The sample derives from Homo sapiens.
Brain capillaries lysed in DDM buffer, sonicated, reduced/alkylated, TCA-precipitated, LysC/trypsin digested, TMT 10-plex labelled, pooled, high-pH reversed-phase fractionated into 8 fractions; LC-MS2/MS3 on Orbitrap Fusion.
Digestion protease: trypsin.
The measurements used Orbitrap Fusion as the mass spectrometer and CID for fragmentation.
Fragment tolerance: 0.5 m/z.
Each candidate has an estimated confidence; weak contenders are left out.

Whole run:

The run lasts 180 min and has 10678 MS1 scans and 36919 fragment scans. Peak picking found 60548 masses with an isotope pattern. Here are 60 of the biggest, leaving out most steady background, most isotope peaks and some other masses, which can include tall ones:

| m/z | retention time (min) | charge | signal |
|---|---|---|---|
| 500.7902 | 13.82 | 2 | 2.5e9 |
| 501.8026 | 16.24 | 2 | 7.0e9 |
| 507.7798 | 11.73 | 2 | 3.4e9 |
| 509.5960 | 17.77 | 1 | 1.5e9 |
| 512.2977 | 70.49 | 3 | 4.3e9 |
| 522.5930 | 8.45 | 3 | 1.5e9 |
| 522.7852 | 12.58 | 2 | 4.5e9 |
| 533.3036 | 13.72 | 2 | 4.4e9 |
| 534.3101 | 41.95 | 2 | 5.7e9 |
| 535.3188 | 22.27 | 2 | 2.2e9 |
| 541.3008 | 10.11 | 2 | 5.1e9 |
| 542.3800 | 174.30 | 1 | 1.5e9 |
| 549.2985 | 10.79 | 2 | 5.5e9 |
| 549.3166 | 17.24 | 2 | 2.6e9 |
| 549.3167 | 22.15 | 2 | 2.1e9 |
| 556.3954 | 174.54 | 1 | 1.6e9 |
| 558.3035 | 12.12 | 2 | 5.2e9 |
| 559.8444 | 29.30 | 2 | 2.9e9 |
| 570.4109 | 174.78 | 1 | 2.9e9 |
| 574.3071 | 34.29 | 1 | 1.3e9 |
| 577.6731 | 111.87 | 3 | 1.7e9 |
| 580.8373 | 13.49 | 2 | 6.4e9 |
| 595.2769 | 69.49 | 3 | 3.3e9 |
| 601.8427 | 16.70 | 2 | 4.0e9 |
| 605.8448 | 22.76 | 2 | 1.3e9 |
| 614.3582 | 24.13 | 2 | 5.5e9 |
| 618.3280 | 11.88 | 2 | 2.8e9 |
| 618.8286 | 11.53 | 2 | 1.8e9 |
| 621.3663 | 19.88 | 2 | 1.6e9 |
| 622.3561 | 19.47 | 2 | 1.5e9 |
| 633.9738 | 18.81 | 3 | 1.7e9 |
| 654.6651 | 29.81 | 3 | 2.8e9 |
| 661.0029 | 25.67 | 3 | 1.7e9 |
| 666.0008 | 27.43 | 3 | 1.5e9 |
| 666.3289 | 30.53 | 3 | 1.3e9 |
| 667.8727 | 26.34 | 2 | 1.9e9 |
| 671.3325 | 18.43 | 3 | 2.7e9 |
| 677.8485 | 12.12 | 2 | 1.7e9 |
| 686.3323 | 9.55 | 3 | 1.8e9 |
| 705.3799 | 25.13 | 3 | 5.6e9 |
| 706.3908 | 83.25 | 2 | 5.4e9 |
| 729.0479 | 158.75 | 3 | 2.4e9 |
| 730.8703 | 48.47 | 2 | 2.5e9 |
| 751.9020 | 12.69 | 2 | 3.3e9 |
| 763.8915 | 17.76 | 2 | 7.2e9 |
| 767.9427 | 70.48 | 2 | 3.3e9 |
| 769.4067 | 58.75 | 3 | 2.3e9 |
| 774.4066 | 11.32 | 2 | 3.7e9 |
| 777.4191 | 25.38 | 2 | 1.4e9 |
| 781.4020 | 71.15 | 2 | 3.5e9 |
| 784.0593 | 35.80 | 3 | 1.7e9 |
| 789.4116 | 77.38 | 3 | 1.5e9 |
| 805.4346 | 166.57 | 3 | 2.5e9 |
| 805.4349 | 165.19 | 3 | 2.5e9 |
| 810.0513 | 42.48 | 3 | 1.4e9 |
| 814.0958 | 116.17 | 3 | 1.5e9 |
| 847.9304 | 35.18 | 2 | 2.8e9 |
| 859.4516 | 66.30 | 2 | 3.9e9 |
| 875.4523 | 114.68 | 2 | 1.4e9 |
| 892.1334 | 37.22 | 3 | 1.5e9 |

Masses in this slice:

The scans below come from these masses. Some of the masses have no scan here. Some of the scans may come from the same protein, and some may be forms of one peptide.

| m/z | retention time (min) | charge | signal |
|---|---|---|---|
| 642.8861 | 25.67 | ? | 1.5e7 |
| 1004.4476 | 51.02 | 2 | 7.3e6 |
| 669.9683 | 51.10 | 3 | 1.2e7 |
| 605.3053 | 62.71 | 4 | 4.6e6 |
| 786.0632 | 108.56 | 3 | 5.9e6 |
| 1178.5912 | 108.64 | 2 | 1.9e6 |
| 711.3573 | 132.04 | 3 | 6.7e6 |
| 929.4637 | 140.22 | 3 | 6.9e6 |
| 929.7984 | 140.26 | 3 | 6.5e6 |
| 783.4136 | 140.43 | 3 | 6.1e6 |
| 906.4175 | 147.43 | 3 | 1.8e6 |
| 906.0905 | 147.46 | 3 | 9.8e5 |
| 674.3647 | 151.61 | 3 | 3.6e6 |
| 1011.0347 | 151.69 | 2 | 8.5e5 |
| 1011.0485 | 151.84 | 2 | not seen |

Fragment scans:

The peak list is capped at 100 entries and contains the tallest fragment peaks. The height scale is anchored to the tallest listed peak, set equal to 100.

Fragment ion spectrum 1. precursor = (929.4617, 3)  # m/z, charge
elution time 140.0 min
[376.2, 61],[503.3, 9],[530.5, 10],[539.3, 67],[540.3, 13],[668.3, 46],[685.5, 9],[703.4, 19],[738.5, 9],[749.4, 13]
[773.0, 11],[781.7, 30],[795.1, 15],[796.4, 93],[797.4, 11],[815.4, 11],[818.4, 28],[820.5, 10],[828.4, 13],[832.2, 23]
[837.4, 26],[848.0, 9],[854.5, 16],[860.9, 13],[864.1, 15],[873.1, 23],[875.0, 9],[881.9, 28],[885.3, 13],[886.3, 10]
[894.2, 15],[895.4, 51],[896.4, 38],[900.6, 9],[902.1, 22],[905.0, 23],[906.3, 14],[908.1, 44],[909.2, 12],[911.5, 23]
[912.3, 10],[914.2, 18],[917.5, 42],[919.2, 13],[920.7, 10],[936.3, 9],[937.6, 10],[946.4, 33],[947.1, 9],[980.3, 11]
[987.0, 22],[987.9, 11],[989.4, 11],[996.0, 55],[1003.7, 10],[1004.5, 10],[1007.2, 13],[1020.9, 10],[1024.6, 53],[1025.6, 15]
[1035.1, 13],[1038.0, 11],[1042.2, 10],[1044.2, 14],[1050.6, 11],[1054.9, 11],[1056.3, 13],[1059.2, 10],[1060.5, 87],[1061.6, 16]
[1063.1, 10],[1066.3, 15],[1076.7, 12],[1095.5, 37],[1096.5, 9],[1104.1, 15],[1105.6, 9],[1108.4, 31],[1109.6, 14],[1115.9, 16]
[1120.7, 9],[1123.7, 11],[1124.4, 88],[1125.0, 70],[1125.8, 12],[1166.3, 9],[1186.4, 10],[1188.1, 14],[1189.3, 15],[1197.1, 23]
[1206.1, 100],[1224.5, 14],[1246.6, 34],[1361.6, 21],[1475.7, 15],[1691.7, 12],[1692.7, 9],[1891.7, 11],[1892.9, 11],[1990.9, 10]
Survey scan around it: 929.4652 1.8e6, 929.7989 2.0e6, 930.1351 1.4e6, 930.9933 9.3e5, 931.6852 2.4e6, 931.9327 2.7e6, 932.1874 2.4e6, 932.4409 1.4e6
Interpreted peaks:
- 376.2: y1+
- 503.3: b3+
- 539.3: y2+
- 540.3: y2+ isotope
- 668.3: y3+
- 703.4: b5+
- 738.5: b11++
- 773.0: b12-H2O++
- 781.7: b12++
- 796.4: y4+
- 797.4: y4+ isotope
- 818.4: b6+
- 837.4: b13-H2O++
- 864.1: y12++
- 873.1: b14-H2O++
- 881.9: b14++
- 895.4: y5+
- 937.6: b15-H2O++
- 946.4: b15++
- 987.0: b16-H2O++
- 996.0: b16++
- 1024.6: y6+
- 1025.6: y6+ isotope
- 1060.5: b8+
- 1061.6: b8+ isotope
- 1095.5: y7+
- 1096.5: y7+ isotope
- 1124.4: b18++
- 1197.1: b19-H2O++
- 1206.1: b19++
- 1224.5: y8+
- 1246.6: b9+
- 1361.6: b10+
- 1475.7: b11+
- 1691.7: b13+
- 1692.7: b13+ isotope
- 1990.9: b16+
Interpretation: [+229.1629]-TATSLDLEWDNSEAEVQEYK[+229.1629] (99%)
Source protein: Tenascin-R (TNR, Q92752)

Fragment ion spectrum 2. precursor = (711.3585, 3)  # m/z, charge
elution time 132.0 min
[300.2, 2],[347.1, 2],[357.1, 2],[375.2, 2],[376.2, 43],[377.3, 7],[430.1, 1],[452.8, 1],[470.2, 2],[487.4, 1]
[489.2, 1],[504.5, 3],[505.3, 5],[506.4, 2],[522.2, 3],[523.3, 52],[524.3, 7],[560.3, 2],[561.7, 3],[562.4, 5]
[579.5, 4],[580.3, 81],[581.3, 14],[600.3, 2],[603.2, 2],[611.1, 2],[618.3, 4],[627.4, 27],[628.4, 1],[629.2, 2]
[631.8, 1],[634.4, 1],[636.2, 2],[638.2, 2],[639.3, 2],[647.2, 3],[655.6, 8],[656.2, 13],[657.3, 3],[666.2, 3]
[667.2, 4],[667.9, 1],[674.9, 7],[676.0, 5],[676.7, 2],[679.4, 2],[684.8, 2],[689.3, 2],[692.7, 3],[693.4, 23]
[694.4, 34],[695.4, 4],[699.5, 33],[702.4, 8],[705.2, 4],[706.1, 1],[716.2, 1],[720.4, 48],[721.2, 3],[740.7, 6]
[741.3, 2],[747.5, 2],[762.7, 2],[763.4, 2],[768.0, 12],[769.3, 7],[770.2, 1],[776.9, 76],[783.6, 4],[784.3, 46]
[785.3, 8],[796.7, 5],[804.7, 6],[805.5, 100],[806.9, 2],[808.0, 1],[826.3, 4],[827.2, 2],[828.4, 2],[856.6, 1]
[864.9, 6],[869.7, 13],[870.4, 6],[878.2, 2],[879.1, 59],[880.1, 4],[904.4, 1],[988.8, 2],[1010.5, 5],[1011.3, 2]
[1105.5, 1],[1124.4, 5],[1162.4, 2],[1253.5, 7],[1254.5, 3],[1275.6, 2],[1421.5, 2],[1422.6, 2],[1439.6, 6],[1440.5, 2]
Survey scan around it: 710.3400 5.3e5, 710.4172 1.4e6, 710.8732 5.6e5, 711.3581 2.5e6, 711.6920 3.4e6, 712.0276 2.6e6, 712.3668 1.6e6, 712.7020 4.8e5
Interpreted peaks:
- 376.2: y1+
- 377.3: y1+ isotope
- 523.3: y2+
- 524.3: y2+ isotope
- 580.3: y3+
- 581.3: y3+ isotope
- 627.4: b8++ or a3+
- 656.2: b9++
- 674.9: y10++
- 693.4: y4+
- 720.4: b10++
- 768.0: b11-H2O++
- 776.9: b11++
- 784.3: b4+
- 785.3: b4+ isotope
- 805.5: b12++
- 879.1: b13++
- 1010.5: b6+
- 1011.3: b6+ isotope
- 1124.4: b7+
- 1253.5: b8+
- 1254.5: b8+ isotope
- 1439.6: b10+
- 1440.5: b10+ isotope
Interpretation: [+229.1629]-YDFEPENEGELGFK[+229.1629] (99%)
Source protein: Endophilin-A1 (SH3GL2, Q99962)

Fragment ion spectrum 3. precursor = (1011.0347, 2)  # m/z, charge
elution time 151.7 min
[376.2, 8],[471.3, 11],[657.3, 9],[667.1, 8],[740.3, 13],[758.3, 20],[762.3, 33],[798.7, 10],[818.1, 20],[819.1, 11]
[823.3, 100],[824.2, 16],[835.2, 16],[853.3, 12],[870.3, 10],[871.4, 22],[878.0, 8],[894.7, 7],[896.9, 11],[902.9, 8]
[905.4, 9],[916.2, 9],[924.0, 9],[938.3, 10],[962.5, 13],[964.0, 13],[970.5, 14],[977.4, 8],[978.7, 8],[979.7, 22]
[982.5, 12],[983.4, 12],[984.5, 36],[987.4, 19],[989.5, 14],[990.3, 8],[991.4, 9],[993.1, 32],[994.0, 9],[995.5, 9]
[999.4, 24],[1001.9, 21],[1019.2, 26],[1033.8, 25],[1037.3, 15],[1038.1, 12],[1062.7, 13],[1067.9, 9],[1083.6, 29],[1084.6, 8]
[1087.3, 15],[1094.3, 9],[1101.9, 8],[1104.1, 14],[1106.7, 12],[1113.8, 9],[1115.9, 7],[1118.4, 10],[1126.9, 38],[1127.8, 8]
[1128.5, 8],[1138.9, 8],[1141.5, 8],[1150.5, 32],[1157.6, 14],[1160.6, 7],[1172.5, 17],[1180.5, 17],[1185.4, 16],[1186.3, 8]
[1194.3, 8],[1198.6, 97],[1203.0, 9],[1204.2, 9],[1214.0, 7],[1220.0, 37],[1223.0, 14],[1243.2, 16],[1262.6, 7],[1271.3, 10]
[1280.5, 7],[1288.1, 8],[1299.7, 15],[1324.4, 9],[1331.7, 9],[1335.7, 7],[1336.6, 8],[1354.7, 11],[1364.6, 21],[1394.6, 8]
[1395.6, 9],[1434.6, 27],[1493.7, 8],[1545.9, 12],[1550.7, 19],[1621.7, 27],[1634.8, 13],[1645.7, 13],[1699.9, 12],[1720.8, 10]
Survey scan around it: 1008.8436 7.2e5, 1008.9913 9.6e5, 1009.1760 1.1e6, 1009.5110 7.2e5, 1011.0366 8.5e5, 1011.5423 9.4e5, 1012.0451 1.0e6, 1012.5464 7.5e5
Interpreted peaks:
- 471.3: b3+
- 657.3: b5+
- 667.1: y5+
- 740.3: b6-H2O+
- 758.3: b6+
- 823.3: y7+
- 824.2: y7+ isotope
- 853.3: b7-H2O+
- 871.4: b7+
- 938.3: y8+
- 984.5: b8+
- 1001.9: p-H2O++
- 1037.3: y9+
- 1038.1: y9+ isotope
- 1083.6: b9+
- 1084.6: b9+ isotope
- 1150.5: y10+
- 1198.6: b10+
- 1336.6: b12-H2O+
- 1354.7: b12+
- 1364.6: y12+
- 1493.7: y13+
- 1550.7: y14+
- 1621.7: y15+
- 1699.9: b15+
- 1720.8: y16+
Interpretation: [+229.1629]-AVAGETILVDGVSEEFR (90%)
Source protein: Tenascin-R (TNR, Q92752)

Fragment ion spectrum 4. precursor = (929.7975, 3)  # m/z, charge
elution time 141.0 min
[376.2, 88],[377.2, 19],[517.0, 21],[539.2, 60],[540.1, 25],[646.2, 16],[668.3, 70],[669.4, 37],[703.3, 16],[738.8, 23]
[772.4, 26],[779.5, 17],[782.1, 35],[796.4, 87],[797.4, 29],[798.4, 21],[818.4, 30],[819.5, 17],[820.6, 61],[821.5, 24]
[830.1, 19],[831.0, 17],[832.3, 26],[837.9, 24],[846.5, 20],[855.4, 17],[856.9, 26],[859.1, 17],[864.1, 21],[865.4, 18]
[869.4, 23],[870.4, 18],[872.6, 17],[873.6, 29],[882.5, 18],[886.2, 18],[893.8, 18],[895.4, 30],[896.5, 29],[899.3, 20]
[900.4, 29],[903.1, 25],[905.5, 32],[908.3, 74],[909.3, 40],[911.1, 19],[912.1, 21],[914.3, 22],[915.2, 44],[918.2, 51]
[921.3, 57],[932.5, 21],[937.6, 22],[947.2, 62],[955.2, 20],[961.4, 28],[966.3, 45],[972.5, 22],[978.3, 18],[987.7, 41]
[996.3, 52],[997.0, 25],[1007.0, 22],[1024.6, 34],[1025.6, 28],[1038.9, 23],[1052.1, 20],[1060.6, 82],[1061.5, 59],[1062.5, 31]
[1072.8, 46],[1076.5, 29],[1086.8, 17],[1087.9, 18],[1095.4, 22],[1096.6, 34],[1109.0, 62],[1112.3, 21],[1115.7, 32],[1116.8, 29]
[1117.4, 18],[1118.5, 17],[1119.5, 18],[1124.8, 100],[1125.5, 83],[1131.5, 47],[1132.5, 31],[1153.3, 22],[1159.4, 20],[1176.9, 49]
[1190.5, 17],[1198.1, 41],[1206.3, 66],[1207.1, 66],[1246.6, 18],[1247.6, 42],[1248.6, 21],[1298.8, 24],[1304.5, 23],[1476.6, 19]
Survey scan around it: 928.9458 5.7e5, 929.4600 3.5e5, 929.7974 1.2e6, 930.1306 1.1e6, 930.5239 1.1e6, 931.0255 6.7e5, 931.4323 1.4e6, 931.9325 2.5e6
Interpreted peaks:
- 376.2: y1+
- 377.2: y1+ isotope
- 539.2: y2+
- 540.1: y2+ isotope
- 668.3: y3+
- 669.4: y3+ isotope
- 703.3: b5+
- 738.8: b11++
- 782.1: b12++
- 796.4: y4+
- 797.4: y4+ isotope
- 818.4: b6+
- 819.5: b6+ isotope
- 837.9: b13-H2O++
- 882.5: b14++
- 895.4: y5+
- 947.2: b15++
- 996.3: b16++
- 1024.6: y6+
- 1060.6: b8+ or b17++
- 1095.4: y7+
- 1124.8: b18++
- 1206.3: b19++
- 1246.6: b9+
- 1476.6: b11+
Interpretation: [+229.1629]-TATSLDLEWDN[+0.9840]SEAEVQEYK[+229.1629] (20%); [+229.1629]-TATSLDLEWDNSEAEVQEYK[+229.1629] as its M+1 isotope (5%)
The 1 Da shift has two readings: isotope or deamidation.
Source protein: Tenascin-R (TNR, Q92752), if the peptide is right

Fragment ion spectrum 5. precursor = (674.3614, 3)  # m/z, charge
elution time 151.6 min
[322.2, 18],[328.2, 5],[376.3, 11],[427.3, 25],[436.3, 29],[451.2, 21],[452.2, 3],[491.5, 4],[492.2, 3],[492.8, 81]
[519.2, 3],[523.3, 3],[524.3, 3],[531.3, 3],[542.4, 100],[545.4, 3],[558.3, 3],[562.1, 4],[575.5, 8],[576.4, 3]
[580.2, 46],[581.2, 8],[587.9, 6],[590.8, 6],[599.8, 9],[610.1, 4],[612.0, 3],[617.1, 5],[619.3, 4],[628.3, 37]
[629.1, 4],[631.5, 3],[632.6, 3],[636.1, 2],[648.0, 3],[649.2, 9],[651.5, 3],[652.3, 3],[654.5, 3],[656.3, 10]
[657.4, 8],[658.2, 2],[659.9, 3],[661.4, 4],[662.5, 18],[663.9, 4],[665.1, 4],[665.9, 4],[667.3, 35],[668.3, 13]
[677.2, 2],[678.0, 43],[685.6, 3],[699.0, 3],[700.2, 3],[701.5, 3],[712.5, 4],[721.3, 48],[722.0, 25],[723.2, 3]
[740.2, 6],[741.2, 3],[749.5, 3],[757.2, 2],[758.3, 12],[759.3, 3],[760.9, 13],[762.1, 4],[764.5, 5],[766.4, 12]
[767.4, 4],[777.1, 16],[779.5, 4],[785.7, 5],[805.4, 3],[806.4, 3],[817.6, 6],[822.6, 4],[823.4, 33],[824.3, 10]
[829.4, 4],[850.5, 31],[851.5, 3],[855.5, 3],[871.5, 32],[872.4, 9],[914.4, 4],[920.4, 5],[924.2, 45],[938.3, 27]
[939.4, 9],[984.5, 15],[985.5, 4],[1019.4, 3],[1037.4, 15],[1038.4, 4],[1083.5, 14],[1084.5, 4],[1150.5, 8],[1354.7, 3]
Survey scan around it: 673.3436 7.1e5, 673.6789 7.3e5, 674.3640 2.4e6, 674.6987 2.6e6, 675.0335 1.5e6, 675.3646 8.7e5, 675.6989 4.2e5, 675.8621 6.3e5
Same neutral mass as scan 3, at another charge and at about the same time. Recurring here: scan 3's b8+, b9+, b12+, y5+, y7+, y8+, y9+ and y10+.
Interpreted peaks:
- 322.2: y2+
- 436.3: b7++
- 451.2: y3+
- 452.2: y3+ isotope
- 492.8: b8++
- 519.2: y9++
- 542.4: b9++
- 580.2: y4+
- 581.2: y4+ isotope
- 599.8: b10++
- 628.3: b11++
- 649.2: y5-H2O+
- 667.3: y5+
- 668.3: y5+ isotope
- 678.0: b12++
- 721.3: b13++
- 758.3: b6+
- 759.3: b6+ isotope
- 766.4: y6+
- 767.4: y6+ isotope
- 777.1: b14-H2O++
- 805.4: y7-H2O+
- 823.4: y7+
- 824.3: y7+ isotope
- 850.5: b15++
- 871.5: b7+
- 872.4: b7+ isotope
- 924.2: b16++
- 938.3: y8+
- 939.4: y8+ isotope
- 984.5: b8+
- 985.5: b8+ isotope
- 1037.4: y9+
- 1038.4: y9+ isotope
- 1083.5: b9+
- 1084.5: b9+ isotope
- 1150.5: y10+
- 1354.7: b12+
Interpretation: [+229.1629]-AVAGETILVDGVSEEFR (99%)
Source protein: Tenascin-R (TNR, Q92752)

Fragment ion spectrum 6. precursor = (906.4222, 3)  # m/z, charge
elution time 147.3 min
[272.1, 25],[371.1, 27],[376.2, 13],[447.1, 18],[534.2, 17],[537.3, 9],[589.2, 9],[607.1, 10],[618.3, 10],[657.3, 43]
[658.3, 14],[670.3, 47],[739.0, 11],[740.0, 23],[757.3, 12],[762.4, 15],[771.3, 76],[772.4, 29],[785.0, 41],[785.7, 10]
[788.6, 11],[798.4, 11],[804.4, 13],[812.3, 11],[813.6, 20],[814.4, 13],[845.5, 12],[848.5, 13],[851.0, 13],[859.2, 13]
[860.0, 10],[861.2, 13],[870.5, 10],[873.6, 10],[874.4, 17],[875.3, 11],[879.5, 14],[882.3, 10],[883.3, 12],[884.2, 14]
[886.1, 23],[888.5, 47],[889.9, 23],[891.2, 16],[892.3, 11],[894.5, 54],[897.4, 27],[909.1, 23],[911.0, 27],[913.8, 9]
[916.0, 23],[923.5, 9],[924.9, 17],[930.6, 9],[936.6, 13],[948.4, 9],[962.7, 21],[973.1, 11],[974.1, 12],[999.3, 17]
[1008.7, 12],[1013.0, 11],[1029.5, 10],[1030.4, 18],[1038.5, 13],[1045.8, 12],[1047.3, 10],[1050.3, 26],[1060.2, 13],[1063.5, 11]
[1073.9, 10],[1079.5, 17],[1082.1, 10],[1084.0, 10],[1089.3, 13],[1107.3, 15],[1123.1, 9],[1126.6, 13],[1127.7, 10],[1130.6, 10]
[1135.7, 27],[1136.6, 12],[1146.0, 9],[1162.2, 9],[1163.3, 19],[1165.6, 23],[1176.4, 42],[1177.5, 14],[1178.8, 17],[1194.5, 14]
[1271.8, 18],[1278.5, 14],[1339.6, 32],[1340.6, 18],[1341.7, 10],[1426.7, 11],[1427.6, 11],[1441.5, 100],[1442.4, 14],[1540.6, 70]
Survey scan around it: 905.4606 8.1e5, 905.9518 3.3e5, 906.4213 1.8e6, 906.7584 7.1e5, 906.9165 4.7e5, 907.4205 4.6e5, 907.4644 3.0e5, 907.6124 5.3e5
Interpreted peaks:
- 447.1: y4+
- 589.2: b3+
- 657.3: y6+
- 658.3: y6+ isotope
- 670.3: b9++
- 771.3: y7+
- 772.4: y7+ isotope
- 785.0: b11-H2O++
- 859.2: b12++
- 909.1: b13++
- 948.4: b6+
- 1030.4: b15++
- 1063.5: b7+
- 1176.4: b8+
- 1177.5: b8+ isotope
- 1194.5: y20++
- 1271.8: b20++
- 1339.6: b9+
- 1340.6: b9+ isotope
- 1426.7: b10+
- 1427.6: b10+ isotope
- 1540.6: y13+
Interpretation: [+229.1629]-VLM[+15.9949]EDDDLYSC[+57.0215]MVENPISQGR as its M+1 isotope (99%)
Source protein: Hepatic and glial cell adhesion molecule (HEPACAM, Q14CZ8)

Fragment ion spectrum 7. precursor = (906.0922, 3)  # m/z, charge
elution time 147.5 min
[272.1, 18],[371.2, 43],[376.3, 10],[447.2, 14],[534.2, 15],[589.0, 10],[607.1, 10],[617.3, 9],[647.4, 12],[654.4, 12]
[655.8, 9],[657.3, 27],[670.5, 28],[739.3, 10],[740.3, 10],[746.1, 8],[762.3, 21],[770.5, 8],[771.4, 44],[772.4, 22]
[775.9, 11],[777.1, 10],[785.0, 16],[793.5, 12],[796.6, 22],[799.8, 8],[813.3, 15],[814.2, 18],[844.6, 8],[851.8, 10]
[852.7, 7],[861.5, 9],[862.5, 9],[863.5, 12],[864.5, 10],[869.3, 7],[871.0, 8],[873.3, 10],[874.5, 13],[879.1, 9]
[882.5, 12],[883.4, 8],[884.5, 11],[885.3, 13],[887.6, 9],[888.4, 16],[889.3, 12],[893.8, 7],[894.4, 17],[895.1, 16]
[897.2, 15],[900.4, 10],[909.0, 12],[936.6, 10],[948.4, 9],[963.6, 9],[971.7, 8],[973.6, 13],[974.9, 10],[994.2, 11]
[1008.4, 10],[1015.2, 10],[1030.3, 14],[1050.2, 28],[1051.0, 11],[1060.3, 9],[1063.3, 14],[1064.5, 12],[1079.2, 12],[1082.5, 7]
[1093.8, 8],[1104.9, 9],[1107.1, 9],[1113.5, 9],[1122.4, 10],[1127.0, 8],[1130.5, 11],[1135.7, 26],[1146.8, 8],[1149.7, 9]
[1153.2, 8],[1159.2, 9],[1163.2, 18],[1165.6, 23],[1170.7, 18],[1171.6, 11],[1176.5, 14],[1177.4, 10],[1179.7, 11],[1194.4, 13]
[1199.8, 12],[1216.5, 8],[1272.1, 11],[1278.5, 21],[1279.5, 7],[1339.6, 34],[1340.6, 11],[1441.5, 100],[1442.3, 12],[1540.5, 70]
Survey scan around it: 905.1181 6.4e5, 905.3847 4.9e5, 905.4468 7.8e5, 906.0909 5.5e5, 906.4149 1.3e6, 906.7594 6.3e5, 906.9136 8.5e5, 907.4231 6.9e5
Interpreted peaks:
- 447.2: y4+
- 657.3: y6+
- 771.4: y7+
- 772.4: y7+ isotope
- 900.4: y8+
- 909.0: b13++
- 948.4: b6+
- 973.6: b14++
- 1030.3: b15++
- 1063.3: b7+
- 1079.2: b16++
- 1130.5: y10+
- 1135.7: b17++
- 1176.5: b8+
- 1177.4: b8+ isotope
- 1194.4: y20++
- 1339.6: b9+
- 1340.6: b9+ isotope
- 1540.5: y13+
Interpretation: [+229.1629]-VLM[+15.9949]EDDDLYSC[+57.0215]MVENPISQGR (90%)
Source protein: Hepatic and glial cell adhesion molecule (HEPACAM, Q14CZ8)

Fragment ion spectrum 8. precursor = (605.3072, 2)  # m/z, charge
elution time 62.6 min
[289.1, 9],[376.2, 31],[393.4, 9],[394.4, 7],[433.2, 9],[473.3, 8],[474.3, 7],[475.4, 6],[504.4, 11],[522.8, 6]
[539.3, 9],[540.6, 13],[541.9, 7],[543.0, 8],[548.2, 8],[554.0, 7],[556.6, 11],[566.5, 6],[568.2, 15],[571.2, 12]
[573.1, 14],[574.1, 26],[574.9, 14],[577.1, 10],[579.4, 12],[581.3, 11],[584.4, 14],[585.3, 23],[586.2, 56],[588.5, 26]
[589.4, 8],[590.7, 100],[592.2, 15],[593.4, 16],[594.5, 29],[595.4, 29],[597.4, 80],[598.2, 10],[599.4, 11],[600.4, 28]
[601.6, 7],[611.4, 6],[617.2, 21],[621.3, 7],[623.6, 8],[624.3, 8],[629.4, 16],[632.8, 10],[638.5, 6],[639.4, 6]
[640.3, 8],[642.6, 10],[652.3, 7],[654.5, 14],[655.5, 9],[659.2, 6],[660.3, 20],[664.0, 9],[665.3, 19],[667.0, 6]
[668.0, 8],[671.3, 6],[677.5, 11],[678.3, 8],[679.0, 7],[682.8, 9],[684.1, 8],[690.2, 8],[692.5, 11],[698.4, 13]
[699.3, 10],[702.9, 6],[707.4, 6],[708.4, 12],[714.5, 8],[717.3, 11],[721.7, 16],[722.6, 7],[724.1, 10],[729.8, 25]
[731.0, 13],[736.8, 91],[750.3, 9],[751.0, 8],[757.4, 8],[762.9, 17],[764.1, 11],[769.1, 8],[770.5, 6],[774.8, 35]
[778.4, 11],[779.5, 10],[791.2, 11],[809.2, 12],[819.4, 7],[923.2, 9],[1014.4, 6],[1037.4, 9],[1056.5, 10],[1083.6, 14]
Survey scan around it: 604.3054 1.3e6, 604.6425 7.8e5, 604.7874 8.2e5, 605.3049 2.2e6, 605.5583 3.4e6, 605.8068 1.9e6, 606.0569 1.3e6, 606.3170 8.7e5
Interpreted peaks: nothing assigned
Interpretation: not identified

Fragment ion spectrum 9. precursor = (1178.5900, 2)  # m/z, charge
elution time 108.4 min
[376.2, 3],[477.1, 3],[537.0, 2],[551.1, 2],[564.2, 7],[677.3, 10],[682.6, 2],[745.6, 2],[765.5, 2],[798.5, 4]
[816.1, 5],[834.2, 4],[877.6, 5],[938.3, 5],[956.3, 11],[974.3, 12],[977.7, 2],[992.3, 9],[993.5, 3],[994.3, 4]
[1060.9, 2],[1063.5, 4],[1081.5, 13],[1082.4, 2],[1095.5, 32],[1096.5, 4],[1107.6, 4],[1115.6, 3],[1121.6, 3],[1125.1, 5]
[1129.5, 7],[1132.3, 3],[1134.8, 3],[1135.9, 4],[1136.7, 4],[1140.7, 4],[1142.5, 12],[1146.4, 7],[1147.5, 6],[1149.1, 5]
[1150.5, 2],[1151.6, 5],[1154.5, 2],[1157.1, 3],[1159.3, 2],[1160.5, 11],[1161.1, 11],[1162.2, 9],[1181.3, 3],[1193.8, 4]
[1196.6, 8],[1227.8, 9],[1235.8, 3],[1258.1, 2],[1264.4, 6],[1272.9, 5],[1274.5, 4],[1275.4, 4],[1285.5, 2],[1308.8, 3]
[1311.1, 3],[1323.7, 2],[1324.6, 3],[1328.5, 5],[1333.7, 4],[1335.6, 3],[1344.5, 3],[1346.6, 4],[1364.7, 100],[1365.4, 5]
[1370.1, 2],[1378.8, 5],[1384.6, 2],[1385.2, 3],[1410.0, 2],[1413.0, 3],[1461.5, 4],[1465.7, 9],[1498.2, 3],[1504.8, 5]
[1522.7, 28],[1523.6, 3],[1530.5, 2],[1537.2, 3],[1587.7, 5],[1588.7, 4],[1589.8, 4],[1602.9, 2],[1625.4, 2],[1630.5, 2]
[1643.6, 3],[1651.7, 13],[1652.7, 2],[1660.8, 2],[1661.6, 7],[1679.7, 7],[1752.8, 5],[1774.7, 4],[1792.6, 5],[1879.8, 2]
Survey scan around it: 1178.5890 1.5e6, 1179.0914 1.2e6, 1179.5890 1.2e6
Interpreted peaks:
- 376.2: y1+
- 564.2: y3+
- 677.3: y4+
- 834.2: b9+
- 877.6: y6+
- 974.3: b11-H2O+
- 992.3: b11+
- 993.5: b11+ isotope
- 1063.5: y8-H2O+
- 1081.5: y8+
- 1082.4: y8+ isotope
- 1142.5: b13-H2O+
- 1160.5: b13+
- 1196.6: y9+
- 1346.6: y11-H2O+
- 1364.7: y11+
- 1461.5: b16-H2O+
- 1465.7: y12+
- 1504.8: y13-H2O+
- 1522.7: y13+
- 1523.6: y13+ isotope
- 1651.7: y14+
- 1652.7: y14+ isotope
- 1661.6: b18-H2O+
- 1679.7: b18+
- 1752.8: y15+
- 1774.7: b19-H2O+
- 1792.6: b19+
- 1879.8: b20+
Interpretation: AASADSTTEGTPADGFTVLSTK[+229.1629] (99%)
Source protein: Core histone macro-H2A.1 (MACROH2A1, O75367)

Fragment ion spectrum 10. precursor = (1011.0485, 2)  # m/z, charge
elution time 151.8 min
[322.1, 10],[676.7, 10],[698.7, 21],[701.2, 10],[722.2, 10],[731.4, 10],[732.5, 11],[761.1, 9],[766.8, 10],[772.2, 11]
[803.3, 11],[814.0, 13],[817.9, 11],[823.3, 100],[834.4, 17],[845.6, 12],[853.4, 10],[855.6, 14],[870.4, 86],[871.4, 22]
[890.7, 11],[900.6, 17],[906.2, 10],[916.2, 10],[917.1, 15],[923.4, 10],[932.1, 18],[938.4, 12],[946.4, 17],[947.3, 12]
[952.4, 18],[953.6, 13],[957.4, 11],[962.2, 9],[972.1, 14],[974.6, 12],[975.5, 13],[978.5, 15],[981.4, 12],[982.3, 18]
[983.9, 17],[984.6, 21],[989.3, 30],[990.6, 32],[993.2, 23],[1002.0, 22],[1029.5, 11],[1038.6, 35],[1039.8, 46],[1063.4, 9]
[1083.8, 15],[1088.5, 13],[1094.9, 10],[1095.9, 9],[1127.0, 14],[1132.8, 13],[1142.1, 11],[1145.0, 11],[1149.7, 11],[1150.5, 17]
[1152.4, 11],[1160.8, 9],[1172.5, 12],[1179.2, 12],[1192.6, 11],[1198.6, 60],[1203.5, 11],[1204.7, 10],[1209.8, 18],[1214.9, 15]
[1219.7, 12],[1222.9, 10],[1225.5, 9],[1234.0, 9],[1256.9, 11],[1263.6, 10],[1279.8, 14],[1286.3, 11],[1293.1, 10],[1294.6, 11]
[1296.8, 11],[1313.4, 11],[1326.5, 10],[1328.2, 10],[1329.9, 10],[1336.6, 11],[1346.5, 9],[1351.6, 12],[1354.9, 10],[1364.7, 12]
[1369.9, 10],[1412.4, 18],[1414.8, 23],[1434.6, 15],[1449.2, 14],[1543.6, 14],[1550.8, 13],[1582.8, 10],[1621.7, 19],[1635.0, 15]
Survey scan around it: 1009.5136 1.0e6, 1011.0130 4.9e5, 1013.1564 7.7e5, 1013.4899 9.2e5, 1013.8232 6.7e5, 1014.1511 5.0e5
The same neutral mass as scan 5, in a different charge state and at about the same time. Recurring here: scan 5's y2+, y7+, y8+ and y10+.
Interpreted peaks:
- 322.1: y2+
- 823.3: y7+
- 853.4: b7-H2O+
- 938.4: y8+
- 1002.0: p-H2O++
- 1150.5: y10+
- 1198.6: b10+
- 1263.6: y11+
- 1336.6: b12-H2O+
- 1364.7: y12+
- 1550.8: y14+
- 1621.7: y15+
Interpretation: [+229.1629]-AVAGETILVDGVSEEFR (90%)
Source protein: Tenascin-R (TNR, Q92752)

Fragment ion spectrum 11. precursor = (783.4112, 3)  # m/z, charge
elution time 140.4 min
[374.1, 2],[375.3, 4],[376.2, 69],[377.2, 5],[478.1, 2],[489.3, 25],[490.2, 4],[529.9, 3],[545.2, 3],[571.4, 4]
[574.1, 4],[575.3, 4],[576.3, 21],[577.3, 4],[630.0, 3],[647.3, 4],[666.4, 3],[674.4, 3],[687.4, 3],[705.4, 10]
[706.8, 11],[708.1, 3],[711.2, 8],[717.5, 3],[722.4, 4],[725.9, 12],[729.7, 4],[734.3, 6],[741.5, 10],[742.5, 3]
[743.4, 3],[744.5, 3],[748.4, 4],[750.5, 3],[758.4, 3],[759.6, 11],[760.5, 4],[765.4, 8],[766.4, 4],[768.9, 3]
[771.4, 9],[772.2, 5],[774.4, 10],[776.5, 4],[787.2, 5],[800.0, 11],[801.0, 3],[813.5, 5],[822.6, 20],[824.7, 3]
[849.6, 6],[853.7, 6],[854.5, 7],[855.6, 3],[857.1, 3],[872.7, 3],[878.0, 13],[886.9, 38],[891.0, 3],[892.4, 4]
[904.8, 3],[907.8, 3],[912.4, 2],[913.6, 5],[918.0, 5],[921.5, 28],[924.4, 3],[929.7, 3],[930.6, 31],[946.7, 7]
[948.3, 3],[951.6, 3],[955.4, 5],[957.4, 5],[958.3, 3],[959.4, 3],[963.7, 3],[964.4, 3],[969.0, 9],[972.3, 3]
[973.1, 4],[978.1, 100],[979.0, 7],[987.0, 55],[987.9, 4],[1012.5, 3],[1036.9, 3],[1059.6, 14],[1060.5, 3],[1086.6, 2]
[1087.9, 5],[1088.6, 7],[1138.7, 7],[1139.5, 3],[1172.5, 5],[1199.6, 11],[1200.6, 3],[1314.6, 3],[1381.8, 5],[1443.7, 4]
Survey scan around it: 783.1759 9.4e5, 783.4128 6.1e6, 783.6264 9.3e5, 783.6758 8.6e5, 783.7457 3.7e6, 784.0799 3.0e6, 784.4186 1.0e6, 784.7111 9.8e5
Interpreted peaks:
- 376.2: y1+
- 377.2: y1+ isotope
- 489.3: y2+
- 490.2: y2+ isotope
- 576.3: y3+
- 577.3: y3+ isotope
- 705.4: y4+
- 758.4: y5-H2O+
- 776.5: y5+
- 822.6: b16++
- 878.0: b17-H2O++
- 886.9: b17++
- 892.4: b9+
- 921.5: b18-H2O++
- 930.6: b18++
- 978.1: b19-H2O++
- 987.0: b19++
- 1086.6: b11+
- 1199.6: b12+
- 1200.6: b12+ isotope
- 1314.6: b13+
- 1443.7: b14+
Interpretation: SLAYLTAATHGLDEEAESLK[+229.1629] (99%)
Source protein: Coatomer subunit alpha (COPA, P53621)

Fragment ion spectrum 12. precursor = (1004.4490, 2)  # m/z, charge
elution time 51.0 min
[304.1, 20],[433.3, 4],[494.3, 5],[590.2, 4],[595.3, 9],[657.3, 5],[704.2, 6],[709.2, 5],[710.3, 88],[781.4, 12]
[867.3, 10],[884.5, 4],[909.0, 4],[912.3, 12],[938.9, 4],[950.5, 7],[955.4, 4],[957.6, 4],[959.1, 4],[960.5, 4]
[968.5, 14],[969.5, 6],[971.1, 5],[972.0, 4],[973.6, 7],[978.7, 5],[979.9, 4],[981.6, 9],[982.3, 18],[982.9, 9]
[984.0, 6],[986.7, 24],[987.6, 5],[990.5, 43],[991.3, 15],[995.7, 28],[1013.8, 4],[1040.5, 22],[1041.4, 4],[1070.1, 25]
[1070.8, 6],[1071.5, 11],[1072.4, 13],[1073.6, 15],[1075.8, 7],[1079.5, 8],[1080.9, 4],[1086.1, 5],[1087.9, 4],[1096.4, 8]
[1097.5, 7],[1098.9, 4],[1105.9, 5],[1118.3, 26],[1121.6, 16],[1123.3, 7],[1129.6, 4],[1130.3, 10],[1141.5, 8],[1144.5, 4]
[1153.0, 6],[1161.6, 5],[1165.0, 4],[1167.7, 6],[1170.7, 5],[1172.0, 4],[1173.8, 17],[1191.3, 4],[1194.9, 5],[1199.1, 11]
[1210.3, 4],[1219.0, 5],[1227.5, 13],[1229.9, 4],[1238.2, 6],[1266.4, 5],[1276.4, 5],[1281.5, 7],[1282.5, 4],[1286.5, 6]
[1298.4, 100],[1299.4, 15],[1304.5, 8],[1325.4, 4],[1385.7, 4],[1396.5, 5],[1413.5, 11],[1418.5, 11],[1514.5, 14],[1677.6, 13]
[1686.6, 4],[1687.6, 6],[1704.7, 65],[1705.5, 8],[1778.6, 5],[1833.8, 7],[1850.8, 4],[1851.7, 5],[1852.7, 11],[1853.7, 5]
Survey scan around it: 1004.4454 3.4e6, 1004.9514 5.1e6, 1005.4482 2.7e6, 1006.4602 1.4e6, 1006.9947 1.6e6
Interpreted peaks:
- 304.1: y2+
- 494.3: b2+
- 590.2: y5+
- 595.3: b3+
- 704.2: y6+
- 710.3: b4+
- 781.4: b5+
- 867.3: y7+
- 884.5: a6+
- 912.3: b6+
- 968.5: y8+
- 969.5: y8+ isotope
- 995.7: p-H2O++
- 1040.5: b7+
- 1041.4: b7+ isotope
- 1079.5: y9-NH3+
- 1096.4: y9+
- 1097.5: y9+ isotope
- 1141.5: b8+
- 1227.5: y10+
- 1281.5: y11-NH3+
- 1282.5: y11-NH3+ isotope
- 1286.5: b9-H2O+
- 1298.4: y11+
- 1299.4: y11+ isotope
- 1304.5: b9+
- 1396.5: y12-NH3+
- 1413.5: y12+
- 1418.5: b10+
- 1514.5: y13+
- 1677.6: y14+
- 1687.6: b13-NH3+
- 1704.7: b13+
- 1705.5: b13+ isotope
- 1833.8: b14+
Interpretation: [+229.1629]-TYTDAMQTYNGNDER (99%)
Source protein: Tetraspanin-7 (TSPAN7, P41732)

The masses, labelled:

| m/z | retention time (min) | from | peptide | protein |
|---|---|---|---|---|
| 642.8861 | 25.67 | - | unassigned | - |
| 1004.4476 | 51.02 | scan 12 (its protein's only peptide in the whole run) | [+229.1629]-TYTDAMQTYNGNDER | TSPAN7 (rests on one peptide) |
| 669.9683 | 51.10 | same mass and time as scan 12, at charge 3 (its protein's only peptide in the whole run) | [+229.1629]-TYTDAMQTYNGNDER | TSPAN7 (rests on one peptide) |
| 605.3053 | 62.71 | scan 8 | unassigned | - |
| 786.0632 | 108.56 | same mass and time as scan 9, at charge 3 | AASADSTTEGTPADGFTVLSTK[+229.1629] | MACROH2A1 |
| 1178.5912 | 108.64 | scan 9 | AASADSTTEGTPADGFTVLSTK[+229.1629] | MACROH2A1 |
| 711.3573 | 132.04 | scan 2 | [+229.1629]-YDFEPENEGELGFK[+229.1629] | SH3GL2 |
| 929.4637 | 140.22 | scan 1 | [+229.1629]-TATSLDLEWDNSEAEVQEYK[+229.1629] | TNR |
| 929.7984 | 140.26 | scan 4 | [+229.1629]-TATSLDLEWDN[+0.9840]SEAEVQEYK[+229.1629] (only a guess) | TNR, if the peptide is right |
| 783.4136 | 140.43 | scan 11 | SLAYLTAATHGLDEEAESLK[+229.1629] | COPA |
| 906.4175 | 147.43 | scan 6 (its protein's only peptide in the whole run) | [+229.1629]-VLM[+15.9949]EDDDLYSC[+57.0215]MVENPISQGR as its M+1 isotope | HEPACAM (rests on one peptide) |
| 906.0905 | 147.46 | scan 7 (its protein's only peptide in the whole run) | [+229.1629]-VLM[+15.9949]EDDDLYSC[+57.0215]MVENPISQGR | HEPACAM (rests on one peptide) |
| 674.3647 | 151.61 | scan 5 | [+229.1629]-AVAGETILVDGVSEEFR | TNR |
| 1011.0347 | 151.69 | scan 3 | [+229.1629]-AVAGETILVDGVSEEFR | TNR |
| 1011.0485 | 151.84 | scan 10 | [+229.1629]-AVAGETILVDGVSEEFR | TNR |

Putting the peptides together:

- Scans 1, 3, 5 and 10: 2 peptides of Tenascin-R (TNR, Q92752). These scans cover residues 606-625 and 991-1007 of its 1358 residues. Scan 4 may belong here too.